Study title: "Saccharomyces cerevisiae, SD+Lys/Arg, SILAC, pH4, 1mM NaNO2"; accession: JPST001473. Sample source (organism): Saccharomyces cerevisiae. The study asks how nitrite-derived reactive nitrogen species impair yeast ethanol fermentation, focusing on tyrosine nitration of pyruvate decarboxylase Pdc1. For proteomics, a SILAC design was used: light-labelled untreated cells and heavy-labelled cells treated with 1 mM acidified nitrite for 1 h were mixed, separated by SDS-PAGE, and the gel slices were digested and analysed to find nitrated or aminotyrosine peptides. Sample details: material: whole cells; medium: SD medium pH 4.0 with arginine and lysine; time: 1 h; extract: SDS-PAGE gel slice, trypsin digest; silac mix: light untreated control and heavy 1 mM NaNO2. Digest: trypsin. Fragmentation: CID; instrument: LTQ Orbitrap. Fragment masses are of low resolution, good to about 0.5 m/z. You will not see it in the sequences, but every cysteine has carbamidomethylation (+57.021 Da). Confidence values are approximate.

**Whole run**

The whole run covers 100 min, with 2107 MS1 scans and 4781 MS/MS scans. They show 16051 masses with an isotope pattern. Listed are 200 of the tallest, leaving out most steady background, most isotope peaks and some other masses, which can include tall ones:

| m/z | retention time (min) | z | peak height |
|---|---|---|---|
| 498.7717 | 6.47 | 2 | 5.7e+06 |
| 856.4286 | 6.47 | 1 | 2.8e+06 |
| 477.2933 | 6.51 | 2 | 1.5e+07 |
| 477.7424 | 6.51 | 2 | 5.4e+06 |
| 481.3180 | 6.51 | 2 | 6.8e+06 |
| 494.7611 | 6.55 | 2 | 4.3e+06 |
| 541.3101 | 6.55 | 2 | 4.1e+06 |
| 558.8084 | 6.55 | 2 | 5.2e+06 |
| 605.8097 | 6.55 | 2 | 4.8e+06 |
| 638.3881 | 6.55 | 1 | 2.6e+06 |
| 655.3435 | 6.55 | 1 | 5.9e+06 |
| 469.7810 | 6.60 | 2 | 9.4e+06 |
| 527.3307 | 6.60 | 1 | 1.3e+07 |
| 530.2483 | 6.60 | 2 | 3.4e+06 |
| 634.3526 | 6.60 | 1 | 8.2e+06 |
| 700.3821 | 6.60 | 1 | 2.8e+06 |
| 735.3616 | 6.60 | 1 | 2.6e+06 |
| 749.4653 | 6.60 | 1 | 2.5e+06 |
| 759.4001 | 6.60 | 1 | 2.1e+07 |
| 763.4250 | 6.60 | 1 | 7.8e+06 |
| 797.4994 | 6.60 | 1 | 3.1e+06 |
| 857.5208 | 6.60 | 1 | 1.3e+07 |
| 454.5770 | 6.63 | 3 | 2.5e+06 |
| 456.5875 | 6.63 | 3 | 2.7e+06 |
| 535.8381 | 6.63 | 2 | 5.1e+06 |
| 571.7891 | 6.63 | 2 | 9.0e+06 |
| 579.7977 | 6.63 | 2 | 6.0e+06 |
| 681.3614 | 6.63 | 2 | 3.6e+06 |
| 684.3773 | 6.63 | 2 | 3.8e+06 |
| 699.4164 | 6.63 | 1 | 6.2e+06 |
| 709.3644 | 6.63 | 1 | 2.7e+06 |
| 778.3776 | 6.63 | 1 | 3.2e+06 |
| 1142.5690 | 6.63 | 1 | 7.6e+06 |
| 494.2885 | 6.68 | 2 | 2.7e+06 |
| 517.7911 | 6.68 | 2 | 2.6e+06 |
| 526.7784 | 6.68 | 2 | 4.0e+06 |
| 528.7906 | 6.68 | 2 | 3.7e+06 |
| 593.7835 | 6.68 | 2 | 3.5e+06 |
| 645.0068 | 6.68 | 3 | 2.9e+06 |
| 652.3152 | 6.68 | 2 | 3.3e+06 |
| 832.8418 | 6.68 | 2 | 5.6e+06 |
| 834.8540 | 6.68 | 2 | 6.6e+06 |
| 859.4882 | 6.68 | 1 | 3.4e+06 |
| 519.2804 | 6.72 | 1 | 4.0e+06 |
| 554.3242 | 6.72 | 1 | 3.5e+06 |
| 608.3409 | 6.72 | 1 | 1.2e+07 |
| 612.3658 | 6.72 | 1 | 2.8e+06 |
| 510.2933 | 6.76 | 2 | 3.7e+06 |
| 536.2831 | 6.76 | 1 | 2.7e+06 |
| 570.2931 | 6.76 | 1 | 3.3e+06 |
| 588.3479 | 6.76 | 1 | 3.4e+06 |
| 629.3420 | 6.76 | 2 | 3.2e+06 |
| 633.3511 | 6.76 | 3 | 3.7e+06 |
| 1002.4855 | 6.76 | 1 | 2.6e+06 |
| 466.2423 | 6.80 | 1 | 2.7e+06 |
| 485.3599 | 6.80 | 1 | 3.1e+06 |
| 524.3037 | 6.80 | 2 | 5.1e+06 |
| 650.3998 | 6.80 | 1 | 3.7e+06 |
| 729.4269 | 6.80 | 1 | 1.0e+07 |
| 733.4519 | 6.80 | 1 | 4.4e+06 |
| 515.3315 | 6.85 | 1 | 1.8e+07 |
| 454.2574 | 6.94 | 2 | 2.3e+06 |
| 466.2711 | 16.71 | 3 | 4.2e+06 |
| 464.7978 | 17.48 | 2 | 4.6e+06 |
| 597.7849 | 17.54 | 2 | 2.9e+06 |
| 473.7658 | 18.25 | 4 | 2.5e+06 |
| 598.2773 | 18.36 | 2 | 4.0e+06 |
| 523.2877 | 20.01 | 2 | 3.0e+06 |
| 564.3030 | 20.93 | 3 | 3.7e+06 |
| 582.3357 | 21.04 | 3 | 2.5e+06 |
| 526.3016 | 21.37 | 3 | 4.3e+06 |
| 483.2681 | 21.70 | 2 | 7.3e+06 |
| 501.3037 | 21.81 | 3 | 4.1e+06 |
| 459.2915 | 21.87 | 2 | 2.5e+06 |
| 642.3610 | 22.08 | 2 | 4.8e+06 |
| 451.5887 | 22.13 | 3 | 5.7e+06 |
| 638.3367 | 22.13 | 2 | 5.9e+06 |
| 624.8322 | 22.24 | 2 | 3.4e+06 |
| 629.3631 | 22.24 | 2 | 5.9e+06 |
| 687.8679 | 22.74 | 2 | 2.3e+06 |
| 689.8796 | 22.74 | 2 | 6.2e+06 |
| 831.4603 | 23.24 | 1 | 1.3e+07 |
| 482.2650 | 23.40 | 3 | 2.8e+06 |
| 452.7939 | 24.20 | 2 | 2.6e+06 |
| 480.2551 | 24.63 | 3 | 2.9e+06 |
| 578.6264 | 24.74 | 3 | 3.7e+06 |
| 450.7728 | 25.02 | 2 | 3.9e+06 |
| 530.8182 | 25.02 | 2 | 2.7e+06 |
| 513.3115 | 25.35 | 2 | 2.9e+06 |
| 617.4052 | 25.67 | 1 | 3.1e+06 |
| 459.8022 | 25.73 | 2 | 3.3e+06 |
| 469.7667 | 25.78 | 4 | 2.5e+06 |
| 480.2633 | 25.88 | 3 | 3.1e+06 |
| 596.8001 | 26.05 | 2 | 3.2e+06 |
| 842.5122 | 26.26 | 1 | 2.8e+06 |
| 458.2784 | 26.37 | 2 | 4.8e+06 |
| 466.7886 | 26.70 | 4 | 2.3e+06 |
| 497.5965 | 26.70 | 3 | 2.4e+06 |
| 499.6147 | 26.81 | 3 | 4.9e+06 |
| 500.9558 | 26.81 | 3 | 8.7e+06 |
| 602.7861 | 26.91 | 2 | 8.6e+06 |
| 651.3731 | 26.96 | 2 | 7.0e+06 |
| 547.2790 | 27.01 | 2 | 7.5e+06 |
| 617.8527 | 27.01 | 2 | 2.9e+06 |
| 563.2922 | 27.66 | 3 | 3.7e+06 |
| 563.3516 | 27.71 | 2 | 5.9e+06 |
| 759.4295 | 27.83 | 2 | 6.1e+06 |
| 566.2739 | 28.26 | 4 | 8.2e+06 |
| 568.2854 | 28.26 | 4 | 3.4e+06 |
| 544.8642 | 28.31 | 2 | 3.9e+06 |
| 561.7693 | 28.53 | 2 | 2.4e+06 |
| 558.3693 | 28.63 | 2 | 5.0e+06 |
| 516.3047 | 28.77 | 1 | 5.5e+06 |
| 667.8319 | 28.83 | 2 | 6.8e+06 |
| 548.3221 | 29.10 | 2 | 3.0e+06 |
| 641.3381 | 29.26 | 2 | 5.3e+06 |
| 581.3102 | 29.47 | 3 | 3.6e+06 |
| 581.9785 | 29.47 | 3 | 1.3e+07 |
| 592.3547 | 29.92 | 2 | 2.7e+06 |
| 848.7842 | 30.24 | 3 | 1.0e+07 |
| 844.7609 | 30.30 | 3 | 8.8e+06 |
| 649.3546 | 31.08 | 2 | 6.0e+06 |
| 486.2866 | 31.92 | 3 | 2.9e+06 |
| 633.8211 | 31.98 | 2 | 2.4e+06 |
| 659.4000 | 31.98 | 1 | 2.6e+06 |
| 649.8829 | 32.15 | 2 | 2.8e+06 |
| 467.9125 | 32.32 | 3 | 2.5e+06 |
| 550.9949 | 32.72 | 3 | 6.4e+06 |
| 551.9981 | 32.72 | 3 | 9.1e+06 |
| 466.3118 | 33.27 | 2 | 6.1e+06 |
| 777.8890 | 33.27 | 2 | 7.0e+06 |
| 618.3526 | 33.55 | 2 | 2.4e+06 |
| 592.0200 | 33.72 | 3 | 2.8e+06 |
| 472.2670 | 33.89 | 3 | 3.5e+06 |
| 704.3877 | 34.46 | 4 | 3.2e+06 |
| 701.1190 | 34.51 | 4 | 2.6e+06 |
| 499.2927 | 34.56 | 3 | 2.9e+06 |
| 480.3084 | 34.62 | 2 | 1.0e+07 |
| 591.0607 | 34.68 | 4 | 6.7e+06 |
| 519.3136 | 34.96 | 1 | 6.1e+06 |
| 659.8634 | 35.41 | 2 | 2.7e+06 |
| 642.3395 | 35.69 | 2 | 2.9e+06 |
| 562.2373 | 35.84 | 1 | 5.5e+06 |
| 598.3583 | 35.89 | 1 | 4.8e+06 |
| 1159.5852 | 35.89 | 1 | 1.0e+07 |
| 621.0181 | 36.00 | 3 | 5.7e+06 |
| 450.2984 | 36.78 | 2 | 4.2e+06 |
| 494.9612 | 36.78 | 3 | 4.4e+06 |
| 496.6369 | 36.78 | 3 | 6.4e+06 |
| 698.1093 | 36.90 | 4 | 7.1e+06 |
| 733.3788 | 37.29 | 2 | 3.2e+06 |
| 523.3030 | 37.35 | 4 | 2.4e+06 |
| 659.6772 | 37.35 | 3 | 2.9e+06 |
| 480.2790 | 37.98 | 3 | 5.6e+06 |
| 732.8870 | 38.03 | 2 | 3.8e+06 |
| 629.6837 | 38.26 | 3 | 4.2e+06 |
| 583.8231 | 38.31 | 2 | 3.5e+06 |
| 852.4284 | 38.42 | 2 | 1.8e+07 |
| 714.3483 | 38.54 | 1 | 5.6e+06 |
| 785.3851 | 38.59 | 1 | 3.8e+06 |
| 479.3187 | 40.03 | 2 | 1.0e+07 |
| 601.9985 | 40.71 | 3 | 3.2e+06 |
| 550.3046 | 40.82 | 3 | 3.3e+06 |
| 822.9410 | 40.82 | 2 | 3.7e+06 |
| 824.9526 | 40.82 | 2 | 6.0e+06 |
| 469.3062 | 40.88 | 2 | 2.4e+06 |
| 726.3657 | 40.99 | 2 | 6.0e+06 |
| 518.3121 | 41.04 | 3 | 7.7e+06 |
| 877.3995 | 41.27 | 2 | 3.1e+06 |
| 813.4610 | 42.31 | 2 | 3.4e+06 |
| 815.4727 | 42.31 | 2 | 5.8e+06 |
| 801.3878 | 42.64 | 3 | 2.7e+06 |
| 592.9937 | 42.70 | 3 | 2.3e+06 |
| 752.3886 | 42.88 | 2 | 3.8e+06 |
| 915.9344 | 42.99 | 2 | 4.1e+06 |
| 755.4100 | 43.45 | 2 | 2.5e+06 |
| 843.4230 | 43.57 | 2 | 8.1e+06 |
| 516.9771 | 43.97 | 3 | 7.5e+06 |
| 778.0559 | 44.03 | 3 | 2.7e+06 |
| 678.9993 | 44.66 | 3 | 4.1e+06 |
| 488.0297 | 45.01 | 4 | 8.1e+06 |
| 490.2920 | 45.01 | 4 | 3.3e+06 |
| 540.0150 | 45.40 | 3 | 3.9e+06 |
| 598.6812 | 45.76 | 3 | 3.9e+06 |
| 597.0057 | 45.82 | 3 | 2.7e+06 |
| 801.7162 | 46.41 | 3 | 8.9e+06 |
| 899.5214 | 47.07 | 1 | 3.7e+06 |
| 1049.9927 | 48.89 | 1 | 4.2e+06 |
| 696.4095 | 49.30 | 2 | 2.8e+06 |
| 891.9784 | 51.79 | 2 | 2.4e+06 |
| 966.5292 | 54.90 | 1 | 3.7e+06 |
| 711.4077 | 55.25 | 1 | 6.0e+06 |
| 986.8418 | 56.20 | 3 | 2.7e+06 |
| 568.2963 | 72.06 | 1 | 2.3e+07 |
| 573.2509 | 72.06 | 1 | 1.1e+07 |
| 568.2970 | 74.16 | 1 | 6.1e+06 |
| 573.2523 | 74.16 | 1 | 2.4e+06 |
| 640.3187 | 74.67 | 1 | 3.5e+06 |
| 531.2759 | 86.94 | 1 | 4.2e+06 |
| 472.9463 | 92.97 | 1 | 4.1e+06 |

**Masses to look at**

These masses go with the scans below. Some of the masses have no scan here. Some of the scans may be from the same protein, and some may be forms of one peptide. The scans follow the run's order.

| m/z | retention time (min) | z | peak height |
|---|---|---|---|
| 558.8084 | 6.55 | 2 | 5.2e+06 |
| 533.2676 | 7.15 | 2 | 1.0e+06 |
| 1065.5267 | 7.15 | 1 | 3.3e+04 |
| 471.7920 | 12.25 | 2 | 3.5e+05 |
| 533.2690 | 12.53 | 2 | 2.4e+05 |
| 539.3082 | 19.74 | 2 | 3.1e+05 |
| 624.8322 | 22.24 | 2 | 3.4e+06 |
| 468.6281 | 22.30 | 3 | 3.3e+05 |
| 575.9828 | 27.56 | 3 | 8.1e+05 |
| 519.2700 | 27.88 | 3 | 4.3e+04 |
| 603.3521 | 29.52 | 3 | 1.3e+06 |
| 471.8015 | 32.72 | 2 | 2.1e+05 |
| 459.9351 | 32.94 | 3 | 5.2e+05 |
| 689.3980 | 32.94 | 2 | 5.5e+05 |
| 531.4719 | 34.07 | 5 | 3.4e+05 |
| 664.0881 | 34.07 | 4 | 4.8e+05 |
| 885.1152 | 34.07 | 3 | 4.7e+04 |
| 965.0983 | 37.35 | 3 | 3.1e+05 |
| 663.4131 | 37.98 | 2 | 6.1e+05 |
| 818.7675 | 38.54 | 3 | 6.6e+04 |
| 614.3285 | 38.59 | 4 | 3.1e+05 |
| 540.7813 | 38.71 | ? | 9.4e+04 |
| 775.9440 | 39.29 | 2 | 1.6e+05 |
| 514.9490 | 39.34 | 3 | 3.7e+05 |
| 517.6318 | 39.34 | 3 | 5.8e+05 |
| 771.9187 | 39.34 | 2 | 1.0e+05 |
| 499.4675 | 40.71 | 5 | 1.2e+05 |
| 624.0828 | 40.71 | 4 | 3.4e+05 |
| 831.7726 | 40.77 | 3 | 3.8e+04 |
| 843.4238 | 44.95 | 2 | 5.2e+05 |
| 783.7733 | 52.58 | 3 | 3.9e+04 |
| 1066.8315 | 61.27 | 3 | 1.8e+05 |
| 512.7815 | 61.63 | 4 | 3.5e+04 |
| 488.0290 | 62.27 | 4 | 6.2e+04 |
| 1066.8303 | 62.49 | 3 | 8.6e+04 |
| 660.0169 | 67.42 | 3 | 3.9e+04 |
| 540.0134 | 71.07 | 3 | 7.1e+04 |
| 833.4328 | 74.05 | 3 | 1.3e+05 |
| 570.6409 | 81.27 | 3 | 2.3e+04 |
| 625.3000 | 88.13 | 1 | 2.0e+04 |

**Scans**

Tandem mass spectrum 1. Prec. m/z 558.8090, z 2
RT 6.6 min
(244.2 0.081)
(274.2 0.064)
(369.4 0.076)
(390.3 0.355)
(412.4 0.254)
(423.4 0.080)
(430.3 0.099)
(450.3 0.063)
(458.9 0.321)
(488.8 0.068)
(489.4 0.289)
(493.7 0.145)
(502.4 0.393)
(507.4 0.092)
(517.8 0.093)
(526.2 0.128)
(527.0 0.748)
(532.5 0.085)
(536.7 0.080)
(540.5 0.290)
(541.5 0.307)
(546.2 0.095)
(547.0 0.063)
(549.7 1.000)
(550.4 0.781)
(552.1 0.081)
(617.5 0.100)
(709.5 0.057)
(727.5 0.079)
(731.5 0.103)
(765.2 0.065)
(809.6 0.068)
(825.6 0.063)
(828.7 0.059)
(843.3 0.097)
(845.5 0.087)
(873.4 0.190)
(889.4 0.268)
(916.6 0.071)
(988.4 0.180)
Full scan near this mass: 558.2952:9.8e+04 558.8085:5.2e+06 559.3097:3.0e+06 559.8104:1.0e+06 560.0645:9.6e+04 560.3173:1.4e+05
Assignments:
- 390.3: y4
- 489.4: y5
- 617.5: y6
- 731.5: y7
- 845.5: y8
- 423.4: y8(2+)
- 916.6: y9
- 458.9: y9(2+)
- 502.4: y10(2+)
- 727.5: b7
- 369.4: b4-NH3
- 709.5: b7-H2O
- 244.2: a3
- 549.7: p-H2O(2+)
Call: LSANNKVGGTR - almost certain
Source protein: Nascent polypeptide-associated complex subunit beta-1 (EGD1, Q02642)

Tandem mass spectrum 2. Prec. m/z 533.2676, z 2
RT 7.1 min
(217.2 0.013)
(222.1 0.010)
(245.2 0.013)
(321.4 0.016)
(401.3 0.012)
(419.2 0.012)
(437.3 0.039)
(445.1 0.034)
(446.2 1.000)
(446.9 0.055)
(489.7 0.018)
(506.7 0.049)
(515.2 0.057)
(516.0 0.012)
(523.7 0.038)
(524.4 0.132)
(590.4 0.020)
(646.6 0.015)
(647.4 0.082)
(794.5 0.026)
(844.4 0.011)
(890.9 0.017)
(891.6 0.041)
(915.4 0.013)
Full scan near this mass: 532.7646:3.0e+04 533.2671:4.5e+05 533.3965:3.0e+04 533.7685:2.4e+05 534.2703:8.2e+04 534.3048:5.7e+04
Assignments:
- 446.2: y4
- 647.4: y7
- 794.5: y8
- 891.6: y9
- 844.4: b9
- 915.4: b10
- 437.3: y9-H2O(2+)
- 524.4: p-H2O(2+)
Call: SSPFGGSSHAK(+4) - almost certain
Source protein: Small ribosomal subunit protein uS12A (RPS23A, P0CX29)

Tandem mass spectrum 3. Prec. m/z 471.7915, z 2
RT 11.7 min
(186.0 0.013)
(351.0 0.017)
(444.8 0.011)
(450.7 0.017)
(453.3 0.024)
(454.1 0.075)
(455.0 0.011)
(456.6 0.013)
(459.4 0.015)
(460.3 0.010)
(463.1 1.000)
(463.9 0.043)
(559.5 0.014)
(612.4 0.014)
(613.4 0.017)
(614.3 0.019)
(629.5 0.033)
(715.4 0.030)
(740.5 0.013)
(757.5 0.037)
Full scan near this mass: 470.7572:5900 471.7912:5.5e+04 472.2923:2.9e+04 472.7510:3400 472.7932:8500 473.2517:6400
Assignments:
- 629.5: y7
- 757.5: y8
- 463.1: p-H2O(2+)
Call: GKQAVAALGK - highly likely
Source protein: Inosine triphosphate pyrophosphatase (HAM1, P47119)

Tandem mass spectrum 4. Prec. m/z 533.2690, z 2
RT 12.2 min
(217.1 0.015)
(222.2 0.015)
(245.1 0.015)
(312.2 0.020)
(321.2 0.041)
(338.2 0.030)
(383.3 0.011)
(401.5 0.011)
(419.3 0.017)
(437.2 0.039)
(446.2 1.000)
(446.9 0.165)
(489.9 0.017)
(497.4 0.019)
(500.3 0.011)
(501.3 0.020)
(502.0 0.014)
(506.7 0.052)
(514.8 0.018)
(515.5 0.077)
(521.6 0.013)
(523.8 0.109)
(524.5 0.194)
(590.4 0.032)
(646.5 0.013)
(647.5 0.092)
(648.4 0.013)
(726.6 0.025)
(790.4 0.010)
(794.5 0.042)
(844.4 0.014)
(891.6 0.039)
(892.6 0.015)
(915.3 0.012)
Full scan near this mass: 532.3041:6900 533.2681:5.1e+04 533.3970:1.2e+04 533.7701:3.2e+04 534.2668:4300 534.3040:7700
Same precursor as scan 2, but 5 min later. Shared peaks include that scan's y4, y7, y8 and y9.
Assignments:
- 446.2: y4
- 590.4: y6
- 647.5: y7
- 794.5: y8
- 891.6: y9
- 437.2: y9-H2O(2+)
- 524.5: p-H2O(2+)
- 648.4: y7 isotope
- 892.6: y9 isotope
Call: SSPFGGSSHAK(+4) - almost certain
Source protein: Small ribosomal subunit protein uS12A (RPS23A, P0CX29)

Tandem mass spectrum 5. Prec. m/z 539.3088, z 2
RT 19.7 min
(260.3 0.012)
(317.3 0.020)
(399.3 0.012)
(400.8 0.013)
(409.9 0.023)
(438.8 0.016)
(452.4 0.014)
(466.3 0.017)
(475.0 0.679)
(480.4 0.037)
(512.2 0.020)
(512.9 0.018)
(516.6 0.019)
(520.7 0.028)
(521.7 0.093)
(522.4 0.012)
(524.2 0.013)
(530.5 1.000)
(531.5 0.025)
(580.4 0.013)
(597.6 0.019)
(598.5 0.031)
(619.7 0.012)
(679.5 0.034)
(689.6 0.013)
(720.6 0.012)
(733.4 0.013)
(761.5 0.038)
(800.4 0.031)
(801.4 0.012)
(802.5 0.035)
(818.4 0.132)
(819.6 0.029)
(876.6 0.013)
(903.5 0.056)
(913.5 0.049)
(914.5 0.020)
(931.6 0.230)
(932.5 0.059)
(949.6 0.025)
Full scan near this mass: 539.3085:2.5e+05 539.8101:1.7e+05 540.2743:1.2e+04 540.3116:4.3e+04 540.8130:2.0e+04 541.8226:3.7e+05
Assignments:
- 260.3: y2
- 317.3: y3
- 480.4: y4
- 679.5: y6
- 475.0: y8(2+)
- 598.5: b5
- 761.5: b6
- 818.4: b7
- 931.6: b8
- 800.4: b7-H2O
- 913.5: b8-H2O
- 903.5: a8
- 530.5: p-H2O(2+)
- 819.6: b7 isotope
- 932.5: b8 isotope
Call: ELRAQYGIK - almost certain
Source protein: Large ribosomal subunit protein uL24B (RPL26B, P53221) (or a close relative)

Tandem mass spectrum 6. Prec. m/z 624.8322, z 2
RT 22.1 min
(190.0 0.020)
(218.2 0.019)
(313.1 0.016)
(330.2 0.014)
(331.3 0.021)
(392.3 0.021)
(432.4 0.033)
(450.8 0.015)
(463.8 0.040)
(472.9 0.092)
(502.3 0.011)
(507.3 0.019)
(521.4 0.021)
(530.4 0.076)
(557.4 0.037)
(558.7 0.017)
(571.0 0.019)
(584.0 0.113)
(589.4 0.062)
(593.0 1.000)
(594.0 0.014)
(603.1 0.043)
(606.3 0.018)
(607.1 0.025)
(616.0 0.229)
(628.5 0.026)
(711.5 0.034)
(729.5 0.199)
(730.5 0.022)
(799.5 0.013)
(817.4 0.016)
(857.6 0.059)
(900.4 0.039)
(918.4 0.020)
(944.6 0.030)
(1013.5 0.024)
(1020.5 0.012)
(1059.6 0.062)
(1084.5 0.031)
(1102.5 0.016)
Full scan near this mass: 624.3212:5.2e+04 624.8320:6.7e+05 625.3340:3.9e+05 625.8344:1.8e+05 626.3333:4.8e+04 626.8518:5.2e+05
Assignments:
- 218.2: y2
- 331.3: y3
- 432.4: y4
- 628.5: y6
- 729.5: y7
- 857.6: y8
- 944.6: y9
- 472.9: y9(2+)
- 1059.6: y10
- 530.4: y10(2+)
- 190.0: b1
- 392.3: b3
- 817.4: b7
- 711.5: y7-H2O
- 463.8: y9-H2O(2+)
- 521.4: y10-H2O(2+)
- 502.3: b4-H2O
- 900.4: b8-H2O
- 1013.5: b9-H2O
- 1084.5: b10-H2O
- 616.0: p-H2O(2+)
- 730.5: y7 isotope
Call: (ac)-M(ox)DSKTPVTLAK - almost certain
Source protein: Small ribosomal subunit protein eS28B (RPS28B, P0C0X0)

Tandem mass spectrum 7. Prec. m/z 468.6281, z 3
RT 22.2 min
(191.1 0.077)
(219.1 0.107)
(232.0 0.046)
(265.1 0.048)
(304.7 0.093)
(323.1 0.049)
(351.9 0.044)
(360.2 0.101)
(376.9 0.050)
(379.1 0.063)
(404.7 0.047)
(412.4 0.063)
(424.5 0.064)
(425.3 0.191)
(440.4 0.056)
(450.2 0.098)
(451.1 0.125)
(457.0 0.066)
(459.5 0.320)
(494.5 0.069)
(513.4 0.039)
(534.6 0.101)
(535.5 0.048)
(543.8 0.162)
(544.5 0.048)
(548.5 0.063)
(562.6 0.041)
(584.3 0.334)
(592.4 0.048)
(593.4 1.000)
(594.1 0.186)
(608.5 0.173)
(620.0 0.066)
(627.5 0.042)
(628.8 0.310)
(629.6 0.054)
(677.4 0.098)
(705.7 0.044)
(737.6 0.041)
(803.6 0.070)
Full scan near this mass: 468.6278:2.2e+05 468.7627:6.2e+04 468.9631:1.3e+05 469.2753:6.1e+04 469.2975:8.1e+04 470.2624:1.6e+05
Assignments:
- 412.4: y3
- 513.4: y4
- 543.8: y9(2+)
- 593.4: y10(2+)
- 628.8: y11(2+)
- 219.1: b2
- 627.5: b11(2+)
- 191.1: a2
Call: FAVQVDK(+4)VTK(+4)EK(+4) - almost certain
Source protein: Large ribosomal subunit protein uL24B (RPL26B, P53221) (or a close relative)

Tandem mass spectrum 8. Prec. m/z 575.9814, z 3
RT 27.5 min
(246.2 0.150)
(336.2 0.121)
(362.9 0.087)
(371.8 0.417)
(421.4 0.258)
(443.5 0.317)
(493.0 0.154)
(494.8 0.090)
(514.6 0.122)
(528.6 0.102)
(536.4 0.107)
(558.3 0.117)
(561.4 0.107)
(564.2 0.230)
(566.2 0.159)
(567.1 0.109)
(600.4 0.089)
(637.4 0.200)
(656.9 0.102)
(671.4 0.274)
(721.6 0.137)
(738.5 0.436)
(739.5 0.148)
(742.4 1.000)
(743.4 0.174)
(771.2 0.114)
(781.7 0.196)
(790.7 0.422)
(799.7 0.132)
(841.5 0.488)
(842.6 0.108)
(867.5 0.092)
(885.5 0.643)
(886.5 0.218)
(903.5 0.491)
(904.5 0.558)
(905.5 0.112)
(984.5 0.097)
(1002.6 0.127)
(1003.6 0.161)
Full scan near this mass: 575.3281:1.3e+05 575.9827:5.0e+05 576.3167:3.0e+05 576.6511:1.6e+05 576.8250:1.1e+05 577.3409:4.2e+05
Assignments:
- 536.4: y4
- 637.4: y5
- 738.5: y6
- 885.5: y7
- 443.5: y7(2+)
- 984.5: y8
- 493.0: y8(2+)
- 528.6: y9(2+)
- 564.2: y10(2+)
- 600.4: b6
- 671.4: b7
- 336.2: b7(2+)
- 371.8: b8(2+)
- 841.5: b9
- 421.4: b9(2+)
- 494.8: b10(2+)
- 790.7: b15(2+)
- 867.5: y7-H2O
- 362.9: b8-H2O(2+)
- 742.4: b8 or y14(2+)
- 739.5: y6 isotope
- 842.6: b9 isotope
- 886.5: y7 isotope
Call: SRPSTAAAVFTTNKFK - almost certain
Source protein: Arginine biosynthesis bifunctional protein ArgJ, mitochondrial (ARG7, Q04728)

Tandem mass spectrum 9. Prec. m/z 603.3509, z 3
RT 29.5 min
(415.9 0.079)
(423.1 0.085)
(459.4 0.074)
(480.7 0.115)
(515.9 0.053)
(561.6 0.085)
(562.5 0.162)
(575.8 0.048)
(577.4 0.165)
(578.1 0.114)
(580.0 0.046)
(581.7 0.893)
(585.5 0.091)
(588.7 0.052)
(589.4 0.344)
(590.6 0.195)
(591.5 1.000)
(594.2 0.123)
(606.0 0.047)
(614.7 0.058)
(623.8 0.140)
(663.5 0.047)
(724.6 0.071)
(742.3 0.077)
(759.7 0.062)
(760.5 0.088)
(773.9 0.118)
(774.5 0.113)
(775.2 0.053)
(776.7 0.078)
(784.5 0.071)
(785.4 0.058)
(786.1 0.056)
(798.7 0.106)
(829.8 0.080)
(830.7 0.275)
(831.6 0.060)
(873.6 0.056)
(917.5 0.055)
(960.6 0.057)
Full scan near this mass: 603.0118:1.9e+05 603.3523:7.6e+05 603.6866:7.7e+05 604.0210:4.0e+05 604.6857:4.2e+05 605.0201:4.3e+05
Assignments: none
Call: unassigned

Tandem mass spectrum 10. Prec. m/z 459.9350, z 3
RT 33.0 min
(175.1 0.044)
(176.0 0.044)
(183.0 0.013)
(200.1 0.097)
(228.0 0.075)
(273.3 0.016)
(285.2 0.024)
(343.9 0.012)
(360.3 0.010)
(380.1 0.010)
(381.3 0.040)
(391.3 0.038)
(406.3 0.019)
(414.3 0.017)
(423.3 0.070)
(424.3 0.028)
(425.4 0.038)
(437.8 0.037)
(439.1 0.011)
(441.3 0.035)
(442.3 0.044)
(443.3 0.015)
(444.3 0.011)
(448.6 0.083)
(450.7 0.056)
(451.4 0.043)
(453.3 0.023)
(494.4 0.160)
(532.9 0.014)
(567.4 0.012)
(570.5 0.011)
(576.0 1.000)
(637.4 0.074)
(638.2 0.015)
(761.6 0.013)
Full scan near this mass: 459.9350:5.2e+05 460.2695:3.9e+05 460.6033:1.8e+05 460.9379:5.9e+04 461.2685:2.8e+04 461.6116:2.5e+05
Assignments:
- 175.1: y1
- 381.3: y8(2+)
- 437.8: y9(2+)
- 494.4: y10(2+)
- 576.0: y11(2+)
- 228.0: b2
- 391.3: b3
- 200.1: a2
Call: NLYIIAVKGSGSR - almost certain
Source protein: Large ribosomal subunit protein uL14A (RPL23A, P0CX41)

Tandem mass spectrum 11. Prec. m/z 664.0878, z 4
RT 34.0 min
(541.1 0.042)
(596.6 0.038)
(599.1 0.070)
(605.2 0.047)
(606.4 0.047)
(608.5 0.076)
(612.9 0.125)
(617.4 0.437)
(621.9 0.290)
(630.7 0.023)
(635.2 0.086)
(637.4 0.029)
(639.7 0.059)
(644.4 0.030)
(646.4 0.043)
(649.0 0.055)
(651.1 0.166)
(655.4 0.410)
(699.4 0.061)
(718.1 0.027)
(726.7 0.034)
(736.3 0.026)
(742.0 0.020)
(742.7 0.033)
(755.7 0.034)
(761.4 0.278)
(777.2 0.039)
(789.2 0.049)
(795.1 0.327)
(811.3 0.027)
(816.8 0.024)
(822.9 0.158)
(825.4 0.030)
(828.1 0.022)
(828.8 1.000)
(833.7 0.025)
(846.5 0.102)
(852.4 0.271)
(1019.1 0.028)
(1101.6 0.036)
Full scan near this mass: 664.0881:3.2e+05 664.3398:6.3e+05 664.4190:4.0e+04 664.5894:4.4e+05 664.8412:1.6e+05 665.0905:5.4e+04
Assignments:
- 617.4: y5
- 846.5: y7
- 833.7: y14(2+)
- 761.4: y19(3+)
- 795.1: y20(3+)
- 828.8: y21(3+)
- 852.4: y22(3+)
- 1101.6: b10
- 1019.1: b18(2+)
Call: VATTGEWDKLTQDKSFNDNSKIR - almost certain
Source protein: Pyruvate decarboxylase isozyme 1 (PDC1, P06169)

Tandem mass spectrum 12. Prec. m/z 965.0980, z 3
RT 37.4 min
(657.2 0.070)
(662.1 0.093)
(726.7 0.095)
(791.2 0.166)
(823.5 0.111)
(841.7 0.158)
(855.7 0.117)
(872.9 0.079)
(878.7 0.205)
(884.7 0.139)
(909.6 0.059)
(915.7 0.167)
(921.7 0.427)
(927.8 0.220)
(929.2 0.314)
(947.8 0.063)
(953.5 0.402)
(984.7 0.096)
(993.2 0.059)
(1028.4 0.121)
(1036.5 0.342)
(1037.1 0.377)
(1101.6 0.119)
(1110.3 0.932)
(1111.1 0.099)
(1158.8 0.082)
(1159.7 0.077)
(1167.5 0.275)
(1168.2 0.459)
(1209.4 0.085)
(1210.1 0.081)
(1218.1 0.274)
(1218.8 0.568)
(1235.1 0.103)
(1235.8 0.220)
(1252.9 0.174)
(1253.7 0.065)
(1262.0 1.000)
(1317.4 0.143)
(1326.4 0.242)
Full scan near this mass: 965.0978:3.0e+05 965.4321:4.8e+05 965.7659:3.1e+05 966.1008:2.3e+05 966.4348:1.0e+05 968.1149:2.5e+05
Assignments:
- 823.5: y7
- 662.1: y11(2+)
- 726.7: y12(2+)
- 791.2: y13(2+)
- 929.2: y15(2+)
- 993.2: y16(2+)
- 1036.5: y17(2+)
- 1110.3: y18(2+)
- 1218.1: y20(2+)
- 1262.0: y21(2+)
- 841.7: y21(3+)
- 1326.4: y22(2+)
- 884.7: y22(3+)
- 927.8: y23(3+)
- 921.7: b15(2+)
- 657.2: b6-H2O
- 1167.5: y19(2+) or b10-NH3
Call: (ac)-AEESTDFSQFEEERNNDQYKVSAK - almost certain
Source protein: Rho GDP-dissociation inhibitor (RDI1, Q12434)

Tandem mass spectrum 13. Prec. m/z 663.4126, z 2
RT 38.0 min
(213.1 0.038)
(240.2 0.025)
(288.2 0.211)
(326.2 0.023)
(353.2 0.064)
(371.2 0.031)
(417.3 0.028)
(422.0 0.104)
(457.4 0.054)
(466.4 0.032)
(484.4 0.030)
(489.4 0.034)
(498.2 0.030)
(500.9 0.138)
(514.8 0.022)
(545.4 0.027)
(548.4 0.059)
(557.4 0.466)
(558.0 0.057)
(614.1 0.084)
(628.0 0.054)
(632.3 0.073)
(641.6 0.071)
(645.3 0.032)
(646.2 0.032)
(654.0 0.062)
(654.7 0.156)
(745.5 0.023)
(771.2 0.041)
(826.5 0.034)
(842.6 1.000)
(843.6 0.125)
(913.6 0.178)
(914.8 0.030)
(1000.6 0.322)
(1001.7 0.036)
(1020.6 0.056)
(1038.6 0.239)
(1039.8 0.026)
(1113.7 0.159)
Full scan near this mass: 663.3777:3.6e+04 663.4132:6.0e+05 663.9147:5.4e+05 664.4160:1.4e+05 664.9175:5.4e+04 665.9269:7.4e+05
Assignments:
- 288.2: y2
- 417.3: y3
- 545.4: y4
- 632.3: y5
- 745.5: y6
- 842.6: y7
- 422.0: y7(2+)
- 913.6: y8
- 457.4: y8(2+)
- 1000.6: y9
- 500.9: y9(2+)
- 1113.7: y10
- 557.4: y10(2+)
- 614.1: y11(2+)
- 213.1: b2
- 326.2: b3
- 484.4: b5
- 1038.6: b10
- 548.4: y10-H2O(2+)
- 466.4: b5-H2O
- 1020.6: b10-H2O
- 654.7: p-H2O(2+)
- 843.6: y7 isotope
- 914.8: y8 isotope
- 1001.7: y9 isotope
- 1039.8: b10 isotope
Call: VLLSAPLSKELR - almost certain
Source protein: Large ribosomal subunit protein uL24B (RPL26B, P53221) (or a close relative)

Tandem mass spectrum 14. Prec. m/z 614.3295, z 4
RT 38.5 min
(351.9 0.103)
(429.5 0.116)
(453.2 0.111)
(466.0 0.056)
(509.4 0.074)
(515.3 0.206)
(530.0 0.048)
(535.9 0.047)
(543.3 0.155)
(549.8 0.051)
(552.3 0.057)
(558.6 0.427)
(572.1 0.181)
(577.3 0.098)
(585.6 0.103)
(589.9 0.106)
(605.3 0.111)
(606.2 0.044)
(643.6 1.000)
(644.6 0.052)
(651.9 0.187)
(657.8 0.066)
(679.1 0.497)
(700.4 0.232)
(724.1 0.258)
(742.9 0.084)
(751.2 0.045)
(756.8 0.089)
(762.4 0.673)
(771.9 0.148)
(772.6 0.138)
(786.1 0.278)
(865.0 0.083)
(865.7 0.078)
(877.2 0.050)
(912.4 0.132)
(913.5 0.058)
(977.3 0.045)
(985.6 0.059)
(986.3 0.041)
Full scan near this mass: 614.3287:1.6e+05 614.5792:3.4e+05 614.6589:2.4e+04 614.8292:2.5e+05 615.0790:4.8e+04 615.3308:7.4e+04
Assignments:
- 351.9: y6(2+)
- 466.0: y8(2+)
- 530.0: y9(2+)
- 643.6: y12(2+)
- 429.5: y12(3+)
- 679.1: y13(2+)
- 453.2: y13(3+)
- 771.9: y14(2+)
- 515.3: y14(3+)
- 865.0: y16(2+)
- 985.6: y18(2+)
- 700.4: y19(3+)
- 724.1: y20(3+)
- 762.4: y21(3+)
- 786.1: y22(3+)
- 549.8: b10(2+)
- 585.6: b11(2+)
- 877.2: b17(2+)
Call: VADAKQLGEWAGLGKIDREGNAR - almost certain
Source protein: Small ribosomal subunit protein eS12 (RPS12, P48589)

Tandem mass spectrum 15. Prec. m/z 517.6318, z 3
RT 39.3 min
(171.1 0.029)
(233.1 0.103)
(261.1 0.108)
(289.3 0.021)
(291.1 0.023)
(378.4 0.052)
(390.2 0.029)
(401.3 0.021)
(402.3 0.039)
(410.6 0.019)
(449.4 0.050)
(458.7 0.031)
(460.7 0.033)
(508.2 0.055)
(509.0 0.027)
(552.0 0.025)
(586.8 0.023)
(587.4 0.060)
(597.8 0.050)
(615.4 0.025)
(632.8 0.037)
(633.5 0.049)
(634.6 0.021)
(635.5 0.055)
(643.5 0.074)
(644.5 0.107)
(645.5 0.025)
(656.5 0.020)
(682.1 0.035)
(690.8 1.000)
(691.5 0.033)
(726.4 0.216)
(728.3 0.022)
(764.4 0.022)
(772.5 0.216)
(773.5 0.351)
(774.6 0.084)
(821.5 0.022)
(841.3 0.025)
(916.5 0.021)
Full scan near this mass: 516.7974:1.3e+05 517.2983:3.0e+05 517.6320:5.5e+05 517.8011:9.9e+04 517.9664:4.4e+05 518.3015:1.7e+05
Assignments:
- 378.4: y4
- 449.4: y5
- 635.5: y6
- 764.4: y7
- 821.5: y8
- 633.5: y12(2+)
- 690.8: y13(2+)
- 726.4: y14(2+)
- 171.1: b2
- 916.5: b9
- 552.0: b10(2+)
- 587.4: b11(2+)
Call: VADAK(+4)QLGEWAGLGK(+4) - almost certain
Source protein: Small ribosomal subunit protein eS12 (RPS12, P48589)

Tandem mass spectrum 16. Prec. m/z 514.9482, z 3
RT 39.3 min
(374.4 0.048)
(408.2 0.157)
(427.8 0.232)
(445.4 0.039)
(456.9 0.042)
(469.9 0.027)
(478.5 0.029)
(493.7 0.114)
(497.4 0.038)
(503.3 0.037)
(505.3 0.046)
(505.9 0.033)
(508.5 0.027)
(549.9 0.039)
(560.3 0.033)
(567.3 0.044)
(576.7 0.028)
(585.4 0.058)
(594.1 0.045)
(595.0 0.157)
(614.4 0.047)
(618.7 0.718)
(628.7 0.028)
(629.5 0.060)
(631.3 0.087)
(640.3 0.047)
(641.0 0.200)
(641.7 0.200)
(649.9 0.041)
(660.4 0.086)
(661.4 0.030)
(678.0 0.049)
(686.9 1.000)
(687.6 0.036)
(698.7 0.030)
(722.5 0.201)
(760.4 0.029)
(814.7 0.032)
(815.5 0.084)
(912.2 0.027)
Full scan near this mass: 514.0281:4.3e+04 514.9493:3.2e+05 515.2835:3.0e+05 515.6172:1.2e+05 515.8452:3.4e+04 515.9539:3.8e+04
Compared with scan 15, the neutral mass is about 8.05 Da lighter. Moved by the same mass, divided by the ion's charge: scan 15's y12(2+) to 629.5, y13(2+) to 686.9, y14(2+) to 722.5.
Assignments:
- 374.4: y4
- 445.4: y5
- 631.3: y6
- 760.4: y7
- 594.1: y11(2+)
- 629.5: y12(2+)
- 686.9: y13(2+)
- 722.5: y14(2+)
- 549.9: b10(2+)
Call: VADAKQLGEWAGLGK - almost certain
Source protein: Small ribosomal subunit protein eS12 (RPS12, P48589)

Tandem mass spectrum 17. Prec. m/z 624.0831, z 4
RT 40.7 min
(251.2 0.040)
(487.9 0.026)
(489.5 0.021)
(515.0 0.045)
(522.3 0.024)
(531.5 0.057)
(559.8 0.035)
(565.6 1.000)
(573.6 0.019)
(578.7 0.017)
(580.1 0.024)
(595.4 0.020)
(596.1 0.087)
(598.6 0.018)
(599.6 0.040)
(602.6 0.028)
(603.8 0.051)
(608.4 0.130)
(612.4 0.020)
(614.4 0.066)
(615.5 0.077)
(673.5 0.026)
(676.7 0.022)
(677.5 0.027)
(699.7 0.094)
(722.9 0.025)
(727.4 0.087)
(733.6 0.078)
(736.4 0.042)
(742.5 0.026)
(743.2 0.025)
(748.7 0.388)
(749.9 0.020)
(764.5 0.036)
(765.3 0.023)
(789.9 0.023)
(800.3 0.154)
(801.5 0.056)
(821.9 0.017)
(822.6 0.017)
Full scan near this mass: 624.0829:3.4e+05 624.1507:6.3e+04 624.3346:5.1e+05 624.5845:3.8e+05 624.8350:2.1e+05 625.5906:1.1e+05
Assignments:
- 673.5: y5
- 565.6: y14(3+)
- 699.7: y18(3+)
- 748.7: y19(3+)
- 251.2: b2
- 800.3: b7
- 789.9: b14(2+)
Call: LHM(ox)GTEDVRLAPELNQAIWKR - highly likely
Source protein: Large ribosomal subunit protein eL31B (RPL31B, P0C2H9)

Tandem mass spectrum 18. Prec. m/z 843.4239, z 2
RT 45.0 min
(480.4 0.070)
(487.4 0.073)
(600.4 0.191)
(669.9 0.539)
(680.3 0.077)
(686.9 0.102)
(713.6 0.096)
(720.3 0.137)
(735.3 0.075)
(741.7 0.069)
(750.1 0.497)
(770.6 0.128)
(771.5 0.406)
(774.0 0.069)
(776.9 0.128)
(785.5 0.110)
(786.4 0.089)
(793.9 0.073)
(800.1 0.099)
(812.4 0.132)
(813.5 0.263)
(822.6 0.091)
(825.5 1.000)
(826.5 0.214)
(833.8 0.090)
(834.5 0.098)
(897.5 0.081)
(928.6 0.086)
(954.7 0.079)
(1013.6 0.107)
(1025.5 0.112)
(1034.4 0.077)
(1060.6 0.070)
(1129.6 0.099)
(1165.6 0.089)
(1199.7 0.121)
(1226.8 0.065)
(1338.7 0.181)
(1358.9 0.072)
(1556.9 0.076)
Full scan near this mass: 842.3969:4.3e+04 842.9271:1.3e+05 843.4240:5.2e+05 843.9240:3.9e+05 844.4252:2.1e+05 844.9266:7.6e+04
Assignments:
- 800.1: y17(2+)
- 813.5: b9
- 1013.6: y11-H2O
- 1338.7: b15-NH3
- 834.5: p-H2O(2+)
Call: SASTPNPSASSSLAPSPK - about even or HLDHIGTTTTRYDR - less likely
Source protein: GLC7-interacting protein 4 (GIP4, P39732), if the peptide is right

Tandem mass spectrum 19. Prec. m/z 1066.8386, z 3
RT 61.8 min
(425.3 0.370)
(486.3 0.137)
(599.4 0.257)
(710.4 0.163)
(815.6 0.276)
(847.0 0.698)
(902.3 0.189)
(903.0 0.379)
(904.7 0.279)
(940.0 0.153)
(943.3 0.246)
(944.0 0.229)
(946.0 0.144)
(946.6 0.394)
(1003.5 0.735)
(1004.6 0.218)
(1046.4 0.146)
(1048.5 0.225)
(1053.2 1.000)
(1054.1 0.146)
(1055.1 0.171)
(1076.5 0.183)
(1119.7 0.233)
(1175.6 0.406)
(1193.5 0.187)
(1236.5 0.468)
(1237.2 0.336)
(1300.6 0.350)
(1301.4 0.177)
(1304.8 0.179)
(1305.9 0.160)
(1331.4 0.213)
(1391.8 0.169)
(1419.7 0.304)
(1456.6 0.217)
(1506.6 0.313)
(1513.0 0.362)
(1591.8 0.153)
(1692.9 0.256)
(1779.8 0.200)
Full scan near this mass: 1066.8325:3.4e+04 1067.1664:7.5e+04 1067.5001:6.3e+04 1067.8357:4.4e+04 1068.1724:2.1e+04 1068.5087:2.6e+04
Assignments:
- 425.3: y3
- 815.6: y6
- 1003.5: y8
- 1175.6: y10
- 1304.8: y11
- 1419.7: y12
- 1591.8: y14
- 1692.9: y15
- 847.0: y15(2+)
- 904.7: y16(2+)
- 940.0: y17(2+)
- 1119.7: y20(2+)
- 1193.5: y21(2+)
- 1236.5: y22(2+)
- 1300.6: y23(2+)
- 943.3: y25(3+)
- 486.3: b4
- 599.4: b5
- 1076.5: b9
- 1391.8: b12
- 1506.6: b13
- 1779.8: b16
- 1331.4: b24(2+)
- 1456.6: b26(2+)
- 1513.0: b27(2+)
- 1053.2: y19-H2O(2+)
- 710.4: b6-NH3 or y12(2+)
- 1004.6: y8 isotope
- 1305.9: y11 isotope
Call: (ac)-SIENLKSFDPFADTGDDETATSNYIHIR - almost certain
Source protein: Eukaryotic translation initiation factor eIF-1 (SUI1, P32911)

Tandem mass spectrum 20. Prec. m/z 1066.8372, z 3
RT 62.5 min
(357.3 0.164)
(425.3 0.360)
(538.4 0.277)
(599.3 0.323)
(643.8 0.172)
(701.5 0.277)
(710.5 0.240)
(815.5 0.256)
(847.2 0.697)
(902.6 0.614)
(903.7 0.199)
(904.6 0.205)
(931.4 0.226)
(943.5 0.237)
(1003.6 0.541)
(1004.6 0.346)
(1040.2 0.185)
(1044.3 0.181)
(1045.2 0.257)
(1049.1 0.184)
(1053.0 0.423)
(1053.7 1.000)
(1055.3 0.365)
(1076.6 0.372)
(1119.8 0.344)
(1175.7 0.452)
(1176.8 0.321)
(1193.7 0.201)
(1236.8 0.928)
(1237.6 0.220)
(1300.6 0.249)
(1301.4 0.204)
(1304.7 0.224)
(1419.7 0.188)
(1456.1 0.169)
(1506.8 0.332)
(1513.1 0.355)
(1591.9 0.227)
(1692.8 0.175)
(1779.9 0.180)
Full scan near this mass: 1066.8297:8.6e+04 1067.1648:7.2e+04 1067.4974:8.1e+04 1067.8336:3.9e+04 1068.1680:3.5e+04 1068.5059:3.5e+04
The same precursor as scan 19. Recurring here: scan 19's y12, y14, y15, y15(2+), y16(2+), y20(2+), y22(2+) and y23(2+).
Assignments:
- 425.3: y3
- 538.4: y4
- 701.5: y5
- 815.5: y6
- 902.6: y7
- 1003.6: y8
- 1175.7: y10
- 1304.7: y11
- 1419.7: y12
- 710.5: y12(2+)
- 1591.9: y14
- 1692.8: y15
- 847.2: y15(2+)
- 904.6: y16(2+)
- 1119.8: y20(2+)
- 1236.8: y22(2+)
- 1300.6: y23(2+)
- 599.3: b5
- 1076.6: b9
- 1506.8: b13
- 1779.9: b16
- 1456.1: b26(2+)
- 1513.1: b27(2+)
- 931.4: y17-NH3(2+) or y17-H2O(2+)
- 943.5: y25(3+) or b8-H2O
- 903.7: y7 isotope
- 1004.6: y8 isotope
- 1176.8: y10 isotope
Call: (ac)-SIENLKSFDPFADTGDDETATSNYIHIR - almost certain
Source protein: Eukaryotic translation initiation factor eIF-1 (SUI1, P32911)

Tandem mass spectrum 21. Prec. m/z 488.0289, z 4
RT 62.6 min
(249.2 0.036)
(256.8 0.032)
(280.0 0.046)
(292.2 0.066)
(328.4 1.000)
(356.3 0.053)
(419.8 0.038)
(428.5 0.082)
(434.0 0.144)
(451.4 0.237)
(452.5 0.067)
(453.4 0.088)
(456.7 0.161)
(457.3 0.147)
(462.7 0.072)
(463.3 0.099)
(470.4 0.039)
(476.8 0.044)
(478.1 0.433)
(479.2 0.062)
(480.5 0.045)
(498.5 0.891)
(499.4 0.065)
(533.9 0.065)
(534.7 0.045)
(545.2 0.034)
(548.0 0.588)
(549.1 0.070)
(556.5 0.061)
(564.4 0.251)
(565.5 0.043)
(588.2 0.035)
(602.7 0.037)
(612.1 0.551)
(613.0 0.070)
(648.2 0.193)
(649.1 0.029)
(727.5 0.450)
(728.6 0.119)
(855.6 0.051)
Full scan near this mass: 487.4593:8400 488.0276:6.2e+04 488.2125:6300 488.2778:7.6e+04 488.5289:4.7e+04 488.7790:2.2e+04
Assignments: none
Call: no peptide assigned

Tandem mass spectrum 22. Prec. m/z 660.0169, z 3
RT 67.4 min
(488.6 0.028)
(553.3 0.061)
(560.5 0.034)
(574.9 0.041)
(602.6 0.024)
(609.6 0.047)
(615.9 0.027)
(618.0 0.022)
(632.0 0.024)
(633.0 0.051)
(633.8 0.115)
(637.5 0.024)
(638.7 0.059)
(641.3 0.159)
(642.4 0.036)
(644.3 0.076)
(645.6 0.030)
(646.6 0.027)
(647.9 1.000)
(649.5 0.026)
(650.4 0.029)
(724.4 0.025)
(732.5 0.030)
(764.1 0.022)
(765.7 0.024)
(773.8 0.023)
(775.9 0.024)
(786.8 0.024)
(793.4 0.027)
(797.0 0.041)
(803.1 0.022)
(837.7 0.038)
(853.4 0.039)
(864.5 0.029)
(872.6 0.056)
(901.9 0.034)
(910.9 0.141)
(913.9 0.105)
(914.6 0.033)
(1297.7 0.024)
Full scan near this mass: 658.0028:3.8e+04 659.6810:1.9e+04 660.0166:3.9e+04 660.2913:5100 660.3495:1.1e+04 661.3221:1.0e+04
Assignments:
- 637.5: y5
- 633.0: y12(2+)
- 797.0: y15(2+)
- 910.9: y17(2+)
- 633.8: b13-H2O(2+)
Call: SALNQISTTPGITGYTTPR - highly likely
Source protein: Probable zinc transporter MSC2 (MSC2, Q03455)

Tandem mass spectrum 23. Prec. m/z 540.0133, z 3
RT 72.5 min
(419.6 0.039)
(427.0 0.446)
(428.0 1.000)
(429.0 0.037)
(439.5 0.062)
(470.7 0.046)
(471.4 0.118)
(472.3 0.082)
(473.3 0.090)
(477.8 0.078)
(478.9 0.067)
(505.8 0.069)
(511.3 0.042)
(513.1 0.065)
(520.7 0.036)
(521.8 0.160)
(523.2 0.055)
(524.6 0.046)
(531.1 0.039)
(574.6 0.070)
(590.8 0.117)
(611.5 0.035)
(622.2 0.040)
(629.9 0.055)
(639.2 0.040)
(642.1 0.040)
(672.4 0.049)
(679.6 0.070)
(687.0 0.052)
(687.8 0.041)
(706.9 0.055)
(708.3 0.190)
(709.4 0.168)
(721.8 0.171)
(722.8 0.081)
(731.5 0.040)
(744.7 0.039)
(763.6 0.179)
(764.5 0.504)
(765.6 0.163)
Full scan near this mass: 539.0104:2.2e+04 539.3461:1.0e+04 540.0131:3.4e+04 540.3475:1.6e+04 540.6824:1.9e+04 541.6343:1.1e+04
Assignments: none
Call: unassigned

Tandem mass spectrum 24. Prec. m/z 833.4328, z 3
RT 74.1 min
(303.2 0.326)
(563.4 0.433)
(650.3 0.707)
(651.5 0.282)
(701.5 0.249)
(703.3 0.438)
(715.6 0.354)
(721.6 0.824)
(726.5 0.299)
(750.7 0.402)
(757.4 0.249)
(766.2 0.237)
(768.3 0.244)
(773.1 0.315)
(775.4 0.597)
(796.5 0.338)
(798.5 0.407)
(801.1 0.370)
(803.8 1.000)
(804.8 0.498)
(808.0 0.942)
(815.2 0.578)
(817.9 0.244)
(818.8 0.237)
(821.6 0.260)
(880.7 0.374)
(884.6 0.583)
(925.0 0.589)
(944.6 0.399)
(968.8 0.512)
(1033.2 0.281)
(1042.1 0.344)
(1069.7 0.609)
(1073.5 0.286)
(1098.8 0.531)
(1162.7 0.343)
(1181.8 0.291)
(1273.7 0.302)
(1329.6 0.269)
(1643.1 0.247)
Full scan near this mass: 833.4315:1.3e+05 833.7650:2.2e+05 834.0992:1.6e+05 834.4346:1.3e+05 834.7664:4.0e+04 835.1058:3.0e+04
Assignments:
- 303.2: y2
- 563.4: y4
- 650.3: y5
- 721.6: y6
- 884.6: y7
- 1069.7: y9
- 1329.6: y11
- 715.6: b14(2+)
- 808.0: b16(2+)
- 925.0: b18(2+)
- 968.8: b19(2+)
- 1042.1: b20(2+)
- 1098.8: b21(2+)
- 1162.7: b22(2+)
- 880.7: b17-H2O(2+)
- 1033.2: b20-H2O(2+)
- 651.5: y5 isotope
Call: AGVSVRDVAAQDFINAYASFLQR - highly likely
Source protein: Small ribosomal subunit protein eS19B (RPS19B, P07281)

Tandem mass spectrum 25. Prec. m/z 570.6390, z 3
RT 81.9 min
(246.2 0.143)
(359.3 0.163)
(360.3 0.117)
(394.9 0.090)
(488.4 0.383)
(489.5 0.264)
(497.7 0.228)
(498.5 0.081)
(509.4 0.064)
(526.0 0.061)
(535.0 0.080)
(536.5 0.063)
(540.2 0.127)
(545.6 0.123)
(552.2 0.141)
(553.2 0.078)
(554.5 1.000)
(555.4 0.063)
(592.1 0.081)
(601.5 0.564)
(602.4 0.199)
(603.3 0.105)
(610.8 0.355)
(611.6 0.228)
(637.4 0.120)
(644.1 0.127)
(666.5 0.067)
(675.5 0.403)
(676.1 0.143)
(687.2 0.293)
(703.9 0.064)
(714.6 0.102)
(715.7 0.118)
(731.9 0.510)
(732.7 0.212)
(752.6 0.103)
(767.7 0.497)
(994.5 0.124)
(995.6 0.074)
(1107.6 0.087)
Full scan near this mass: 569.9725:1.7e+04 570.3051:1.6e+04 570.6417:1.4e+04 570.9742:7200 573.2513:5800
Assignments:
- 498.5: y8(2+)
- 675.5: y11(2+)
- 488.4: b4
- 601.5: b5
- 602.4: b5 isotope
Call: IMDQLNNKTYSKVR - about even
Source protein: Aminomethyltransferase, mitochondrial (GCV1, P48015), if the peptide is right

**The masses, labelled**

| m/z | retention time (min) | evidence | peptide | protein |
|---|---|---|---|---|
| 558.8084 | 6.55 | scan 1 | LSANNKVGGTR | EGD1 |
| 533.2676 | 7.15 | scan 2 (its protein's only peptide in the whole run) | SSPFGGSSHAK(+4) | RPS23A (rests on one peptide) |
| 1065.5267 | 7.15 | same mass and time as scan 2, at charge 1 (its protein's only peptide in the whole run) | SSPFGGSSHAK(+4) | RPS23A (rests on one peptide) |
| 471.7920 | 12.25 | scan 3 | GKQAVAALGK | HAM1 |
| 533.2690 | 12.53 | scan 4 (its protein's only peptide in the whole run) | SSPFGGSSHAK(+4) | RPS23A (rests on one peptide) |
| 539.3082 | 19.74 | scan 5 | ELRAQYGIK | RPL26B (or a close relative) |
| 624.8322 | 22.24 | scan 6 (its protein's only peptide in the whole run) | (ac)-M(ox)DSKTPVTLAK | RPS28B (rests on one peptide) |
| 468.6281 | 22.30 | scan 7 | FAVQVDK(+4)VTK(+4)EK(+4) | RPL26B (or a close relative) |
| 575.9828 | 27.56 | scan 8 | SRPSTAAAVFTTNKFK | ARG7 |
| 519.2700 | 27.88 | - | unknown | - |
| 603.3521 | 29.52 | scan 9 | unknown | - |
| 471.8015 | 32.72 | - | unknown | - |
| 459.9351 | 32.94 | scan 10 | NLYIIAVKGSGSR | RPL23A |
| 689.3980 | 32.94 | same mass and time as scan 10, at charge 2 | NLYIIAVKGSGSR | RPL23A |
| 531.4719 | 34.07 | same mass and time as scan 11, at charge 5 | VATTGEWDKLTQDKSFNDNSKIR | PDC1 |
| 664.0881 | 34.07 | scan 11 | VATTGEWDKLTQDKSFNDNSKIR | PDC1 |
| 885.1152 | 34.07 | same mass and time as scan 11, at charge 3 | VATTGEWDKLTQDKSFNDNSKIR | PDC1 |
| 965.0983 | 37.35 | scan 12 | (ac)-AEESTDFSQFEEERNNDQYKVSAK | RDI1 |
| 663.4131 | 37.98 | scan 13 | VLLSAPLSKELR | RPL26B (or a close relative) |
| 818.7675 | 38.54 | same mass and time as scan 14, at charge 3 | VADAKQLGEWAGLGKIDREGNAR | RPS12 |
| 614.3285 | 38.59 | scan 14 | VADAKQLGEWAGLGKIDREGNAR | RPS12 |
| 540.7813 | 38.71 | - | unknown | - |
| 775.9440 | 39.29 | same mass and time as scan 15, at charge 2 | VADAK(+4)QLGEWAGLGK(+4) | RPS12 |
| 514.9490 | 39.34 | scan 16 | VADAKQLGEWAGLGK | RPS12 |
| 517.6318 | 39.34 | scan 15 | VADAK(+4)QLGEWAGLGK(+4) | RPS12 |
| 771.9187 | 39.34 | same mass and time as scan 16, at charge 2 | VADAKQLGEWAGLGK | RPS12 |
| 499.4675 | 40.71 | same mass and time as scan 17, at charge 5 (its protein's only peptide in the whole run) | LHM(ox)GTEDVRLAPELNQAIWKR | RPL31B (rests on one peptide) |
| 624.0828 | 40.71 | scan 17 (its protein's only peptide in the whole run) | LHM(ox)GTEDVRLAPELNQAIWKR | RPL31B (rests on one peptide) |
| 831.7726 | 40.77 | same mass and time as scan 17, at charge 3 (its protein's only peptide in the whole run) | LHM(ox)GTEDVRLAPELNQAIWKR | RPL31B (rests on one peptide) |
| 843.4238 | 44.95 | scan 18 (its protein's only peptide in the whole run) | SASTPNPSASSSLAPSPK (uncertain) | GIP4, if the peptide is right (rests on one peptide) |
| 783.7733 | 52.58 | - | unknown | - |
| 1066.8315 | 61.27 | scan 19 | (ac)-SIENLKSFDPFADTGDDETATSNYIHIR | SUI1 |
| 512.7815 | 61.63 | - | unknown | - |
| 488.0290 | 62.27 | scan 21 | unknown | - |
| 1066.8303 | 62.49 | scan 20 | (ac)-SIENLKSFDPFADTGDDETATSNYIHIR | SUI1 |
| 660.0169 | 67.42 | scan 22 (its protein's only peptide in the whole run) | SALNQISTTPGITGYTTPR | MSC2 (rests on one peptide) |
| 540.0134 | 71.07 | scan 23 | unknown | - |
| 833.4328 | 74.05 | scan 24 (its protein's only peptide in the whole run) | AGVSVRDVAAQDFINAYASFLQR | RPS19B (rests on one peptide) |
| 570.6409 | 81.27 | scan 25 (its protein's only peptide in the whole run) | IMDQLNNKTYSKVR (only a guess) | GCV1, if the peptide is right (rests on one peptide) |
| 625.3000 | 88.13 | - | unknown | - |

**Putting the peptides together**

- Scans 5, 7 and 13: 3 peptides of Large ribosomal subunit protein uL24B (RPL26B, P53221). These scans cover residues 29-46 and 78-89 of its 127 residues. Each could also come from a close relative.
- Scans 14, 15 and 16: 2 peptides of Small ribosomal subunit protein eS12 (RPS12, P48589). These scans cover residues 91-113 of its 143 residues.